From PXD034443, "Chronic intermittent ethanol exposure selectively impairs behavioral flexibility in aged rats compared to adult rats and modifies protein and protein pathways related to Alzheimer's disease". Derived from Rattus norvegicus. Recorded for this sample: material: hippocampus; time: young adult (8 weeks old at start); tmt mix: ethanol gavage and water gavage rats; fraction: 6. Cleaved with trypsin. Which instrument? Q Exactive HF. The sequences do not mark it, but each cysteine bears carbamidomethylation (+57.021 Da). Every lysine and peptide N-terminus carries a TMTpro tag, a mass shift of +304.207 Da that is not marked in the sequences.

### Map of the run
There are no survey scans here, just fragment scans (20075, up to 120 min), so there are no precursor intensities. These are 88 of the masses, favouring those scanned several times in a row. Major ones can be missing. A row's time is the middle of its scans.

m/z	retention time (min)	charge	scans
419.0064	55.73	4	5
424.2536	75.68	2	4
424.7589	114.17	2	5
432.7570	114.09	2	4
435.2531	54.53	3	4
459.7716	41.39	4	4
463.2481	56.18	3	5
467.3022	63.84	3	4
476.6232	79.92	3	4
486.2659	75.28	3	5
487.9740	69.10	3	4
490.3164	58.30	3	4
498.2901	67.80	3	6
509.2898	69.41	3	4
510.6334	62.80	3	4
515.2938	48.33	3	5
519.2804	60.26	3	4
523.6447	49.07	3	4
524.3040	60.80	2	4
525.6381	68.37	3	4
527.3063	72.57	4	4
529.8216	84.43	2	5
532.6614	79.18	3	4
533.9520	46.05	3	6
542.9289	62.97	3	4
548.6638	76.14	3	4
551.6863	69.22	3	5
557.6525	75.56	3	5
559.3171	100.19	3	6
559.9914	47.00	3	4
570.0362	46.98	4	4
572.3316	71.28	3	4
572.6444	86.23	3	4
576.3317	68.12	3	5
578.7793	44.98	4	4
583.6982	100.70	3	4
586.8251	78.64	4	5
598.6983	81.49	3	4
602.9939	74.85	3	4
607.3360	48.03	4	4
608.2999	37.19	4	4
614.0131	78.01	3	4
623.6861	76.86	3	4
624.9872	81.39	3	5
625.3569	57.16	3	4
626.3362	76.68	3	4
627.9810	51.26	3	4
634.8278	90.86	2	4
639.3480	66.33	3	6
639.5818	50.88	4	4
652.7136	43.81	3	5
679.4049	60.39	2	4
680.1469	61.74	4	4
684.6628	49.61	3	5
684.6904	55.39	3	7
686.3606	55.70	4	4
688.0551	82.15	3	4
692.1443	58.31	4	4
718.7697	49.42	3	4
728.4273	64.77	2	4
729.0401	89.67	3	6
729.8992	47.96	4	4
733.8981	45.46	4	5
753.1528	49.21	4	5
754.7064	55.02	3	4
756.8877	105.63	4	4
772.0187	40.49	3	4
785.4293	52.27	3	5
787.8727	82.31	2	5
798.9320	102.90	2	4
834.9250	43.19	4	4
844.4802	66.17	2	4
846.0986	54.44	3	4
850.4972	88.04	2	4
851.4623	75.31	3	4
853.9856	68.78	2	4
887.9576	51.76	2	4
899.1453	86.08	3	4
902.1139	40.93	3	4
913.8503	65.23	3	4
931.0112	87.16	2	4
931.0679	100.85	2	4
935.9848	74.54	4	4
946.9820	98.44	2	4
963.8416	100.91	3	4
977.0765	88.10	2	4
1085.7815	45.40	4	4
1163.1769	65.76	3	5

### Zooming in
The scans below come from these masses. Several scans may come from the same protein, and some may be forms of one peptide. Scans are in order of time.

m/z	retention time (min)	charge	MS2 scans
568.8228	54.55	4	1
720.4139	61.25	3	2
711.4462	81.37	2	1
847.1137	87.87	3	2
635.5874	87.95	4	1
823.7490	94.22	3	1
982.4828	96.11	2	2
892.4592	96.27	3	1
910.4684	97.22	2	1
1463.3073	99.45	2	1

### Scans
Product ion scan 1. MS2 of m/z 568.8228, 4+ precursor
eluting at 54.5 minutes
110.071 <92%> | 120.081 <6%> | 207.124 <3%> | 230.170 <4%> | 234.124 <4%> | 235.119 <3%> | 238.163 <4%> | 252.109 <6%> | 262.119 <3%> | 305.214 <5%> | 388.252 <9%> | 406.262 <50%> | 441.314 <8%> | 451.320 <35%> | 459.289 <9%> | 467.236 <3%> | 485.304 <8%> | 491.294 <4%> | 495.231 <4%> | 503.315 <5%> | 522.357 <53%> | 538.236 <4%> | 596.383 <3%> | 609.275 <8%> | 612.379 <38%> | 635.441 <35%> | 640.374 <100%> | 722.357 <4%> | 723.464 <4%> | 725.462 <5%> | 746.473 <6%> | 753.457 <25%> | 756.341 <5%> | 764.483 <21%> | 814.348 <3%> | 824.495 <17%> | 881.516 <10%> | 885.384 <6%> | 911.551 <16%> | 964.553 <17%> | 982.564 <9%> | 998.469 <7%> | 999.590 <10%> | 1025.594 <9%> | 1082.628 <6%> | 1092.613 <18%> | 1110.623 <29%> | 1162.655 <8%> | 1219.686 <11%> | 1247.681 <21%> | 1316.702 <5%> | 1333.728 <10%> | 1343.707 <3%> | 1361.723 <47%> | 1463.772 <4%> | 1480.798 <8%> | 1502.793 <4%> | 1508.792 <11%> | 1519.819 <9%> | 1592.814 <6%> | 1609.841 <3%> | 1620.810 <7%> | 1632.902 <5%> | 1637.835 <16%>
Peak assignments: 110.071: imm. H; 120.081: imm. F; 207.124: int. PH-CO; 234.124: int. NF-CO; 235.119: int. PH; 252.109: int. HN; 262.119: int. NF; 305.214: whole tag; 406.262: b1+; 451.320: y1+; 485.304: b2-H2O+; 503.315: b2+; 522.357: y2+; 612.379: a3+; 635.441: y3+; 640.374: b3+; 725.462: a4+; 746.473: y4-H2O+; 753.457: b4+; 764.483: y4+; 824.495: b5+; 881.516: b6+; 911.551: y5+; 964.553: b7-H2O+; 982.564: b7+; 1025.594: y6+; 1082.628: a8+; 1092.613: b8-H2O+; 1110.623: b8+; 1162.655: y7+; 1219.686: a9+; 1247.681: b9+; 1333.728: a10+; 1343.707: b10-H2O+; 1361.723: b10+; 1480.798: a11+; 1502.793: y11-NH3+; 1508.792: b11+; 1519.819: y11+; 1609.841: a12+; 1620.810: b12-NH3+; 1632.902: y12+; 1637.835: b12+
Best match: TPHLAGTQHNFELAK
Confidence: high, 99%
From: Glutamate carboxypeptidase 2 (Folh1, P70627)

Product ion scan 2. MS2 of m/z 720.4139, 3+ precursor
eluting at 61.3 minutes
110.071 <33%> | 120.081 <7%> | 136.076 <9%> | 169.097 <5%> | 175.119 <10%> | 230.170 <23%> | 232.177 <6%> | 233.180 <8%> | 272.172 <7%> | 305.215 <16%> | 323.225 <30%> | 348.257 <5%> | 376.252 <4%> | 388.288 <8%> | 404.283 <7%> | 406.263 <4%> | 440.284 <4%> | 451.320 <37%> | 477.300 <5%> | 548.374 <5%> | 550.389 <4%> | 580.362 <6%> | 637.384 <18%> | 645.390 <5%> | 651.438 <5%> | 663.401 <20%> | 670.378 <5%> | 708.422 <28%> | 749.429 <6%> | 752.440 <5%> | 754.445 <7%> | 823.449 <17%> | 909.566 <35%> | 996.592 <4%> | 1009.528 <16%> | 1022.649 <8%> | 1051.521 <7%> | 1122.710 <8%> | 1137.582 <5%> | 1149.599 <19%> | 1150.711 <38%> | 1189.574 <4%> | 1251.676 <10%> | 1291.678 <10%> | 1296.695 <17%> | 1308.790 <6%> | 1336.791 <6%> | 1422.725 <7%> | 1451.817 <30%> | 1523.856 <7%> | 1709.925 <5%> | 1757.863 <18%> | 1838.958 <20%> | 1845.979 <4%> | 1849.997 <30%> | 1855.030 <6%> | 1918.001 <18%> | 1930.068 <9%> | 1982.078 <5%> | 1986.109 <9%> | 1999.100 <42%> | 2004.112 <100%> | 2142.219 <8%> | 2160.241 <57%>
Peak assignments: 305.215: whole tag; 451.320: y1+; 580.362: y2+; 637.384: y3+; 708.422: y4+; 823.449: y5+; 909.566: b3+; 1009.528: y6+; 1022.649: b4+; 1122.710: a5+; 1137.582: y7+; 1150.711: b5+; 1308.790: a6+; 1336.791: b6+; 1422.725: y10+; 1451.817: b7+
Best match: KGDLQWN[Deamidated]AGEK
Confidence: high, 99%
From: Clathrin coat assembly protein AP180 (Snap91, Q05140)

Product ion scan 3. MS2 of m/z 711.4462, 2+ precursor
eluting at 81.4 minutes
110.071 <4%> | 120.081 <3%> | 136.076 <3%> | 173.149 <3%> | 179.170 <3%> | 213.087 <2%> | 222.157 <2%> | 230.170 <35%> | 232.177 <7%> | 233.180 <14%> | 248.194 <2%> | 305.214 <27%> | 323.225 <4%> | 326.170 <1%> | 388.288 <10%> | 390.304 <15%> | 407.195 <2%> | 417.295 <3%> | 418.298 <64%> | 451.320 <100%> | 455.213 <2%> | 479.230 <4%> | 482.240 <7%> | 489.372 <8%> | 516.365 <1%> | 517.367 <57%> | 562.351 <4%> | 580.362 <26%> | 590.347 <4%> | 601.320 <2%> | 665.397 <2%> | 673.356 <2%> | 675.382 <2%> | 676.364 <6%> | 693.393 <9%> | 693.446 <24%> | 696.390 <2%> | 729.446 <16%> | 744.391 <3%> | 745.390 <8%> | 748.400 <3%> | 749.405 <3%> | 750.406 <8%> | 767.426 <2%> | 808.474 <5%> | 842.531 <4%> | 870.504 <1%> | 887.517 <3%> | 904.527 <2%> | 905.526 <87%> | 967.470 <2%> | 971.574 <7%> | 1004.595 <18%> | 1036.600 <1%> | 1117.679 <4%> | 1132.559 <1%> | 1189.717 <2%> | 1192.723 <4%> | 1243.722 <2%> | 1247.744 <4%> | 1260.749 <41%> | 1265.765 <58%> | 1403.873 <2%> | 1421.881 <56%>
Peak assignments: 213.087: int. PD; 305.214: whole tag; 326.170: int. PDL; 390.304: a1+; 418.298: b1+; 451.320: y1+; 455.213: int. PDLE; 489.372: a2+; 517.367: b2+; 562.351: y2-H2O+; 580.362: y2+; 693.446: y3+; 729.446: b4+; 808.474: y4+; 842.531: b5+; 887.517: y5-H2O+; 905.526: y5+; 971.574: b6+; 1004.595: y6+; 1421.881: p+
Best match: LVPDLEK
Confidence: high, 99%
From: TIAM Rac1 associated GEF 1 (Tiam1, A0ABK0LCY7)

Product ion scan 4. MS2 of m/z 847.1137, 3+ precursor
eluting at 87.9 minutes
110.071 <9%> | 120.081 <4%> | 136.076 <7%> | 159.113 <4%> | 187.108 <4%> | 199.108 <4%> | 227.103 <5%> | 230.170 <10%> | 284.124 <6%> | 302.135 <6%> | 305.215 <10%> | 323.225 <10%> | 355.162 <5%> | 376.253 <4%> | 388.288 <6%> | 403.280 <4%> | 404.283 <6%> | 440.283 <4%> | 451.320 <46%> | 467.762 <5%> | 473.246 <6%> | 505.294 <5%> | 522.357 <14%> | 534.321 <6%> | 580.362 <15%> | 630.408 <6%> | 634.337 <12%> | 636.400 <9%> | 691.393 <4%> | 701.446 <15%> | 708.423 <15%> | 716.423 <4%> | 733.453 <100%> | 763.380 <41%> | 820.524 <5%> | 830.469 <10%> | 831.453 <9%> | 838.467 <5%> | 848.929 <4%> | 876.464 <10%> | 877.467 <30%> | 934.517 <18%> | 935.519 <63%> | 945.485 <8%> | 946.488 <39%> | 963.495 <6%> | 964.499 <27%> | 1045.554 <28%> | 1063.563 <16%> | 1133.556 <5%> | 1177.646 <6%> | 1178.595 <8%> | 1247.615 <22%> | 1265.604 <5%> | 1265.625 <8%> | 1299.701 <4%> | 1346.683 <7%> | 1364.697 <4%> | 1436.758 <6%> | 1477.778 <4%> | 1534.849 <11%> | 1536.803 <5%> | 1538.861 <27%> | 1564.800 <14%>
Peak assignments: 284.124: int. SVD-H2O; 302.135: int. SVD; 305.215: whole tag; 355.162: int. PEQ; 376.253: b1+; 451.320: y1+; 467.762: y5++; 505.294: b2+; 580.362: y2+; 634.337: b3+; 691.393: y3-NH3+; 708.423: y3+; 763.380: b4+; 876.464: b5+; 934.517: y5+; 945.485: b6-H2O+; 963.495: b6+; 1045.554: y6-H2O+; 1063.563: y6+; 1477.778: y10+
Best match: AEEELSVDSVLEPEQEK
Confidence: high, 99%
From: Eukaryotic translation initiation factor 4 gamma, 3 (Eif4g3, A0A8I6A378)

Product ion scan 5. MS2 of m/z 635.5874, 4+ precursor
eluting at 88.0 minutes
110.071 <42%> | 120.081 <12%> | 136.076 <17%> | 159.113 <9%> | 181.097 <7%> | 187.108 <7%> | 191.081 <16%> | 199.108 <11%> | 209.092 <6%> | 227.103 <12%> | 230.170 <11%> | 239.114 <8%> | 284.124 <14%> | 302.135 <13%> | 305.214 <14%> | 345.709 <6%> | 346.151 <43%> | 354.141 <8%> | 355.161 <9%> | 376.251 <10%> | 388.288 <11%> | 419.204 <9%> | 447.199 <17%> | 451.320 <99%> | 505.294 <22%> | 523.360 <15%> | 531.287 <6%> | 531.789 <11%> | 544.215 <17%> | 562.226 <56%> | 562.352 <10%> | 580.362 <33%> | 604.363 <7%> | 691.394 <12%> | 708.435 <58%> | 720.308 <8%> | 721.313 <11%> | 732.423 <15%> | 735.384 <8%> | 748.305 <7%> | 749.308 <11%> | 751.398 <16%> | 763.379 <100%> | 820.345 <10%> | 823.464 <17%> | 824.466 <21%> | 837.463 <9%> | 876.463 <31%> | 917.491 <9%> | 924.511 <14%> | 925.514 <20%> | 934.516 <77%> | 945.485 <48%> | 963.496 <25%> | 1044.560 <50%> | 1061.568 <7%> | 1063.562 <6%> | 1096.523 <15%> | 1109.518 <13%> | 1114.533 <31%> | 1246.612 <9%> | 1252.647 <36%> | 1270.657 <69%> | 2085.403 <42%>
Same neutral mass as scan 4, at another charge and at about the same time. Shared peaks include scan 4's b2+, b4+, b5+, b6+, y1+, y2+, y5+ and y6+.
Peak assignments: 159.113: int. SV-CO; 187.108: int. SV; 199.108: int. EP-CO; 209.092: int. EP-H2O; 227.103: int. EP; 284.124: int. SVD-H2O; 302.135: int. SVD; 305.214: whole tag; 345.709: y3-H2O++; 355.161: int. PEQ; 376.251: b1+; 451.320: y1+; 505.294: b2+; 562.352: y2-H2O+; 580.362: y2+; 691.394: y3-NH3+; 735.384: a4+; 763.379: b4+; 837.463: y4+; 876.463: b5+; 917.491: y5-NH3+; 934.516: y5+; 945.485: b6-H2O+; 963.496: b6+; 1044.560: b7-H2O+; 1063.562: y6+; 1246.612: b9-H2O+
Best match: AEEELSVDSVLEPEQEK
Confidence: high, 99%
From: Eukaryotic translation initiation factor 4 gamma, 3 (Eif4g3, A0A8I6A378)

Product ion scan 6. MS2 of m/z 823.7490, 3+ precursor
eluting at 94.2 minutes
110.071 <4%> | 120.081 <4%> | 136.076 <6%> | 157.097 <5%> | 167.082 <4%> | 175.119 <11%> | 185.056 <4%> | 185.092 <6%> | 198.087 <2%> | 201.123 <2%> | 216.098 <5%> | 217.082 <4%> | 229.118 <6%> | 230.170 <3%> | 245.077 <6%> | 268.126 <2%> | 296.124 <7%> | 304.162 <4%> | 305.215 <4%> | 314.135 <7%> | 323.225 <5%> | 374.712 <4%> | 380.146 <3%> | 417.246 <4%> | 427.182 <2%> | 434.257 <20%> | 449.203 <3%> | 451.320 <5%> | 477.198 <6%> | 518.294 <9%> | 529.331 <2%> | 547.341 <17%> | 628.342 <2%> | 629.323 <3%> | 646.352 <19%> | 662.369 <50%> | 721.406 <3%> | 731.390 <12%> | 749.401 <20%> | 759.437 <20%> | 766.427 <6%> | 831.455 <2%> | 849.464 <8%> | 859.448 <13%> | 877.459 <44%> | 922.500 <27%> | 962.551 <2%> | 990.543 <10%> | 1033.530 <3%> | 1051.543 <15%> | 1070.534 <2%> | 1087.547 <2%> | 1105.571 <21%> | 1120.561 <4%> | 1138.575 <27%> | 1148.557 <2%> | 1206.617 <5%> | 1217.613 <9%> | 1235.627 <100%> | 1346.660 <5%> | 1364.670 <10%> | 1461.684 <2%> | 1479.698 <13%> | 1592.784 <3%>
Peak assignments: 136.076: imm. Y; 157.097: int. PS-CO; 167.082: int. PS-H2O; 175.119: y1+; 185.092: int. PS; 198.087: int. SQ-H2O; 201.123: int. LD-CO; 216.098: int. SQ; 217.082: int. SE; 229.118: int. LD; 245.077: int. DE; 296.124: int. EPS-H2O; 304.162: y2+; 305.215: whole tag; 314.135: int. EPS; 380.146: int. SEY; 417.246: y3+; 434.257: b1+; 477.198: int. PSEY; 518.294: y4+; 529.331: b2-H2O+; 547.341: b2+; 628.342: y5-H2O+; 629.323: y5-NH3+; 646.352: y5+; 662.369: b3+; 721.406: a4+; 731.390: b4-H2O+; 749.401: b4+; 759.437: y6+; 849.464: a5+; 859.448: b5-H2O+; 877.459: b5+; 922.500: y7+; 962.551: a6+; 990.543: b6+; 1033.530: y8-H2O+; 1051.543: y8+; 1105.571: b7+; 1120.561: y9-H2O+; 1138.575: y9+; 1217.613: y10-H2O+; 1235.627: y10+; 1346.660: y11-H2O+; 1364.670: y11+; 1461.684: y12-H2O+; 1479.698: y12+; 1592.784: y13+
Best match: ELDSQLDEPSEYIQTLER
Confidence: high, 99%
From: Nuclear pore complex protein Nup98-Nup96 (Nup98, P49793)

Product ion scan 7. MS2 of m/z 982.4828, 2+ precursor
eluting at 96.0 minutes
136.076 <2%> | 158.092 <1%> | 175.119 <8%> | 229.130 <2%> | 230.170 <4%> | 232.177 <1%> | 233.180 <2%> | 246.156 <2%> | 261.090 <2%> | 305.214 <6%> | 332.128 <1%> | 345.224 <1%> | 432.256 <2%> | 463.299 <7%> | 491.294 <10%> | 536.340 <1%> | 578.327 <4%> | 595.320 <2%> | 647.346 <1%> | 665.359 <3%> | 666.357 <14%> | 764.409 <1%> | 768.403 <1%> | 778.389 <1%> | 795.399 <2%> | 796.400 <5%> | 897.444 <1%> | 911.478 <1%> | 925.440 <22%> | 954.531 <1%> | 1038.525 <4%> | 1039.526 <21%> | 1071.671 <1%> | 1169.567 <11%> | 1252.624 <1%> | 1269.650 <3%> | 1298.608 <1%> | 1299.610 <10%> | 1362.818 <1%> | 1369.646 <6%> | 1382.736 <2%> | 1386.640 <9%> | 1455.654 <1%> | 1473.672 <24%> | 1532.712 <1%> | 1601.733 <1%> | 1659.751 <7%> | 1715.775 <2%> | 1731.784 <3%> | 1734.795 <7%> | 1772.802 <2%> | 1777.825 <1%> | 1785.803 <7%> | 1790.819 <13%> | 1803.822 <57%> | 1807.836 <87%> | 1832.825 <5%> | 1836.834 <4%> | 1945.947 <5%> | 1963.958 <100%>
Peak assignments: 136.076: imm. Y; 158.092: y1-NH3+; 175.119: y1+; 229.130: y2-NH3+; 246.156: y2+; 305.214: whole tag; 332.128: int. MEA; 345.224: y3+; 432.256: y4+; 463.299: a1+; 491.294: b1+; 578.327: b2+; 595.320: y5+; 647.346: b3-H2O+; 665.359: b3+; 666.357: y6+; 768.403: a4+; 778.389: b4-H2O+; 795.399: y7+; 796.400: b4+; 897.444: a5+; 925.440: b5+; 1038.525: b6+; 1039.526: y9+; 1169.567: b7+; 1298.608: b8+; 1299.610: y11+; 1369.646: b9+; 1386.640: y12+; 1455.654: y13-H2O+; 1473.672: y13+; 1532.712: b10+; 1601.733: b11-H2O+; 1963.958: p+
Best match: WSSMEIMEAYSVAR
Confidence: high, 99%
From: Voltage-gated potassium channel subunit beta-2 (Kcnab2, P62483)

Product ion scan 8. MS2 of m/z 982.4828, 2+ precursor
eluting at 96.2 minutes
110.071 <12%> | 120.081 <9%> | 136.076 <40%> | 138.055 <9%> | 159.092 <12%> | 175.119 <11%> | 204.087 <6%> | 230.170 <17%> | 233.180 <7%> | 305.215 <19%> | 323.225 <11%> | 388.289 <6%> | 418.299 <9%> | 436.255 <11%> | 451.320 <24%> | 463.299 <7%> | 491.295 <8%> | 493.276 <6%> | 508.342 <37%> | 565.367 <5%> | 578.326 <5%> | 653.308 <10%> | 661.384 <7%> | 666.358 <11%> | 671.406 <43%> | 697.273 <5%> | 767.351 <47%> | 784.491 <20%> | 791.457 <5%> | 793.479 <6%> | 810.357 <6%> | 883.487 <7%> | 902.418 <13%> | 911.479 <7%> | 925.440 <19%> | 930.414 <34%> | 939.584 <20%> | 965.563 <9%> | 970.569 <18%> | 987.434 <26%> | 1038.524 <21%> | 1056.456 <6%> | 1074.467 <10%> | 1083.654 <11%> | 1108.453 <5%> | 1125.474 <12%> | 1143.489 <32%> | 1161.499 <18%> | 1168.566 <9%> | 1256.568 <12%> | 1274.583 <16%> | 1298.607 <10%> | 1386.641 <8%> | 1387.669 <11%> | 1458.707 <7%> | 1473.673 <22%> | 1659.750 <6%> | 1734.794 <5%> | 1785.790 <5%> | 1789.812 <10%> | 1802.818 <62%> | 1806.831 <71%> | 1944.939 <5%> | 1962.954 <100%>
The same precursor as scan 7 and at about the same time. Recurring here: that scan's b2+, b5+, b6+, b8+, y1+, y6+, y12+ and y13+.
Peak assignments: 136.076: imm. Y; 159.092: imm. W; 175.119: y1+; 305.215: whole tag; 463.299: a1+; 491.295: b1+; 578.326: b2+; 666.358: y6+; 925.440: b5+; 1038.524: b6+; 1168.566: y10+; 1298.607: b8+; 1386.641: y12+; 1473.673: y13+
Best match: WSSMEIMEAYSVAR
Confidence: medium, 65%
Alternative assignments: WSAM[Oxidation]EIMEAYSVAR (very low, 25%)
Different peptides fit this precursor.
From: Voltage-gated potassium channel subunit beta-2 (Kcnab2, P62483), if the peptide is right

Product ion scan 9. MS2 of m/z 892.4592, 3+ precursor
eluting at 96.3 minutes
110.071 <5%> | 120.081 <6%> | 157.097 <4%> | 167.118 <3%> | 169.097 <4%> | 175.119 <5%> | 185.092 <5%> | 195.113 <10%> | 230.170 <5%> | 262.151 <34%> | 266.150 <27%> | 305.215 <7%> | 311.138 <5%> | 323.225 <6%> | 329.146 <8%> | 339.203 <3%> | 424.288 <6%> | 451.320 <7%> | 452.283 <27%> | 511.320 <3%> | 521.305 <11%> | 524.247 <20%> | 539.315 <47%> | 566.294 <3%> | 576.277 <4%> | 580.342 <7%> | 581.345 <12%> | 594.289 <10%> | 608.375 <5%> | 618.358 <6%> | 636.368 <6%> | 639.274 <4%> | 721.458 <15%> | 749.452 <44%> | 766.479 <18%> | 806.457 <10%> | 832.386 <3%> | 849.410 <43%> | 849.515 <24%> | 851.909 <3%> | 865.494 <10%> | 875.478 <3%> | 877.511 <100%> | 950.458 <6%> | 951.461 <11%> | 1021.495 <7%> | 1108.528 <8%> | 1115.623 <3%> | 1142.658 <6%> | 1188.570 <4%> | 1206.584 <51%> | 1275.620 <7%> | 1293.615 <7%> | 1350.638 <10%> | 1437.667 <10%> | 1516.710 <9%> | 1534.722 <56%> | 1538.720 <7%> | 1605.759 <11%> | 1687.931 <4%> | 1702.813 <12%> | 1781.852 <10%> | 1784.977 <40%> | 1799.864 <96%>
Peak assignments: 120.081: imm. F; 157.097: int. SP-CO; 167.118: int. PP-CO; 169.097: int. PA; 175.119: y1+; 185.092: int. SP; 195.113: int. PP; 262.151: y2+; 266.150: int. PPA; 305.215: whole tag; 311.138: y5-H2O++; 329.146: int. PSGS; 339.203: int. PLQ; 424.288: a1+; 452.283: b1+; 511.320: a2+; 521.305: b2-H2O+; 524.247: y4+; 539.315: b2+; 594.289: y11-H2O++; 608.375: a3+; 618.358: b3-H2O+; 636.368: b3+; 639.274: y5+; 721.458: a4+; 749.452: b4+; 832.386: y7-NH3+; 849.410: y7+; 849.515: a5+; 877.511: b5+; 950.458: y8+; 1021.495: y9+; 1108.528: y10+; 1142.658: b8+
Best match: FSPLQPPAPSGSPSATPLDFDSR
Confidence: high, 99%
From: Eukaryotic translation initiation factor 4 gamma, 3 (Eif4g3, A0A8I6A378)

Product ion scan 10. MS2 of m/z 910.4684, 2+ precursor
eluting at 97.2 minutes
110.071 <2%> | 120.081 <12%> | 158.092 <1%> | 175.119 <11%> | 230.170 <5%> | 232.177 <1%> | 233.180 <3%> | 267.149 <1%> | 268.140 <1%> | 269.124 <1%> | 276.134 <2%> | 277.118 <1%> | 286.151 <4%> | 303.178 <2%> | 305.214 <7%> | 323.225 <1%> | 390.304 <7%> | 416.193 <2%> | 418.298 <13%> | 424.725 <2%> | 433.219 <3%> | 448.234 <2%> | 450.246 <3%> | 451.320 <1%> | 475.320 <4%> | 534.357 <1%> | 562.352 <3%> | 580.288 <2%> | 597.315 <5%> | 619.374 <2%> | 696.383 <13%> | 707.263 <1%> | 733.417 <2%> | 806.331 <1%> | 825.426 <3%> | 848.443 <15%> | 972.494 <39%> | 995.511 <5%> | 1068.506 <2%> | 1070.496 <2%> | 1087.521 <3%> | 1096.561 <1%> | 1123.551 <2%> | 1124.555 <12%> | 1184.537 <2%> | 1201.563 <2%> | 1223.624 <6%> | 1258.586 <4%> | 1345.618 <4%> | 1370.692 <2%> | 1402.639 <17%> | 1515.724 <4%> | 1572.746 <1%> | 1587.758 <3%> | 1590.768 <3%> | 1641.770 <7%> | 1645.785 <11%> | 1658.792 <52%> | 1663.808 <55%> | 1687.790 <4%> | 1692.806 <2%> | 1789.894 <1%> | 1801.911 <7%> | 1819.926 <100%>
Peak assignments: 120.081: imm. F; 158.092: y1-NH3+; 175.119: y1+; 276.134: int. FQ; 277.118: int. FE; 286.151: y2-NH3+; 303.178: y2+; 305.214: whole tag; 390.304: a1+; 418.298: b1+; 433.219: y3-NH3+; 450.246: y3+; 475.320: b2+; 534.357: a3+; 562.352: b3+; 580.288: y4-NH3+; 597.315: y4+; 619.374: b4+; 696.383: y5+; 733.417: b5+; 825.426: y6+; 848.443: b6+; 972.494: y7+; 995.511: b7+; 1070.496: y8-NH3+; 1087.521: y8+; 1096.561: a8+; 1124.555: b8+; 1184.537: y9-NH3+; 1201.563: y9+; 1223.624: b9+; 1258.586: y10+; 1345.618: y11+; 1370.692: b10+; 1402.639: y12+; 1819.926: p+
Best match: LGSGNDFEVFFQR
Confidence: high, 99%
From: Glutamate carboxypeptidase 2 (Folh1, P70627)

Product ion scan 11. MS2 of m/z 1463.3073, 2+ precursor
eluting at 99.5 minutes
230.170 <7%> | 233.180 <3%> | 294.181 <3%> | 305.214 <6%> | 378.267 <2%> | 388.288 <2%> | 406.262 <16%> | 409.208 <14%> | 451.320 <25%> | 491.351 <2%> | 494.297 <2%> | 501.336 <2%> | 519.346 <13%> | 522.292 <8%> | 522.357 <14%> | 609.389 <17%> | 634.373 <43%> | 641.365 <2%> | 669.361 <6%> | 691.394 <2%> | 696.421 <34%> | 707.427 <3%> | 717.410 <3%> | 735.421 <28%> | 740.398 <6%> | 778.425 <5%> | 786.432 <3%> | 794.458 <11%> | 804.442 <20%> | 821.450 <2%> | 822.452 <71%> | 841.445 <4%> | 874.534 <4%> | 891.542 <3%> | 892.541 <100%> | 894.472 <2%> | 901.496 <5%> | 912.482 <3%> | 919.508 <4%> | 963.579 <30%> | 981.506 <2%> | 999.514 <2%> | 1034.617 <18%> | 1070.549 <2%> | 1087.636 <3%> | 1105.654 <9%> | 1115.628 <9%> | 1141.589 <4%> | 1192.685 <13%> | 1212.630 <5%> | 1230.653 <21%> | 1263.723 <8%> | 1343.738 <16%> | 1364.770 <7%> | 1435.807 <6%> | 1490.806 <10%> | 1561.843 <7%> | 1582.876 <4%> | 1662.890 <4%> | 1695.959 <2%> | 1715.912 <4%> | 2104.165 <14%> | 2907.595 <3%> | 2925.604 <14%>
Peak assignments: 294.181: int. PPV; 305.214: whole tag; 378.267: a1+; 406.262: b1+; 409.208: int. PPVD; 451.320: y1+; 491.351: a2+; 501.336: b2-H2O+; 519.346: b2+; 522.292: int. PPVDI; 522.357: y2+; 609.389: y3+; 634.373: b3+; 669.361: int. PPVDIF; 696.421: y4+; 707.427: a4+; 717.410: b4-H2O+; 735.421: b4+; 794.458: a5+; 804.442: b5-H2O+; 822.452: b5+; 874.534: y6-H2O+; 892.541: y6+; 901.496: b6-H2O+; 919.508: b6+; 963.579: y7+; 1034.617: y8+; 1087.636: y9-H2O+; 1105.654: y9+; 1115.628: b8+; 1192.685: y10+; 1230.653: b9+; 1263.723: y11+; 1343.738: b10+; 1364.770: y12+; 1435.807: y13+; 1490.806: b11+; 1561.843: b12+; 1582.876: y14+; 1662.890: b13+; 1695.959: y15+; 1715.912: b14-H2O+; 2104.165: y19+; 2925.604: p+
Best match: TIDTSPPVDIFATASAAAPVSSAK
Confidence: high, 99%
From: Clathrin coat assembly protein AP180 (Snap91, Q05140)

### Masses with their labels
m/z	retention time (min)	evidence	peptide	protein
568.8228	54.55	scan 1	TPHLAGTQHNFELAK	Folh1
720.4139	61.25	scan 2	KGDLQWN[Deamidated]AGEK	Snap91
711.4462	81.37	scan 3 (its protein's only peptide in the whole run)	LVPDLEK	Tiam1 (rests on one peptide)
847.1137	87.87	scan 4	AEEELSVDSVLEPEQEK	Eif4g3
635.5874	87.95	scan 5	AEEELSVDSVLEPEQEK	Eif4g3
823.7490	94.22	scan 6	ELDSQLDEPSEYIQTLER	Nup98
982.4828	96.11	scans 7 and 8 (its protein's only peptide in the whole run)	WSSMEIMEAYSVAR	Kcnab2 (rests on one peptide)
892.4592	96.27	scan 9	FSPLQPPAPSGSPSATPLDFDSR	Eif4g3
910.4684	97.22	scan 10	LGSGNDFEVFFQR	Folh1
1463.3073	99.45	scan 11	TIDTSPPVDIFATASAAAPVSSAK	Snap91

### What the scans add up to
- Scans 1 and 10: 2 peptides of Glutamate carboxypeptidase 2 (Folh1, P70627). These scans cover residues 82-96 and 517-529 of its 752 residues.
- Scans 2 and 11: 2 peptides of Clathrin coat assembly protein AP180 (Snap91, Q05140). These scans cover residues 321-344 and 789-799 of its 915 residues.
- Scans 4, 5 and 9: 2 peptides of Eukaryotic translation initiation factor 4 gamma, 3 (Eif4g3, A0A8I6A378). These scans cover residues 716-732 and 1286-1308 of its 1769 residues.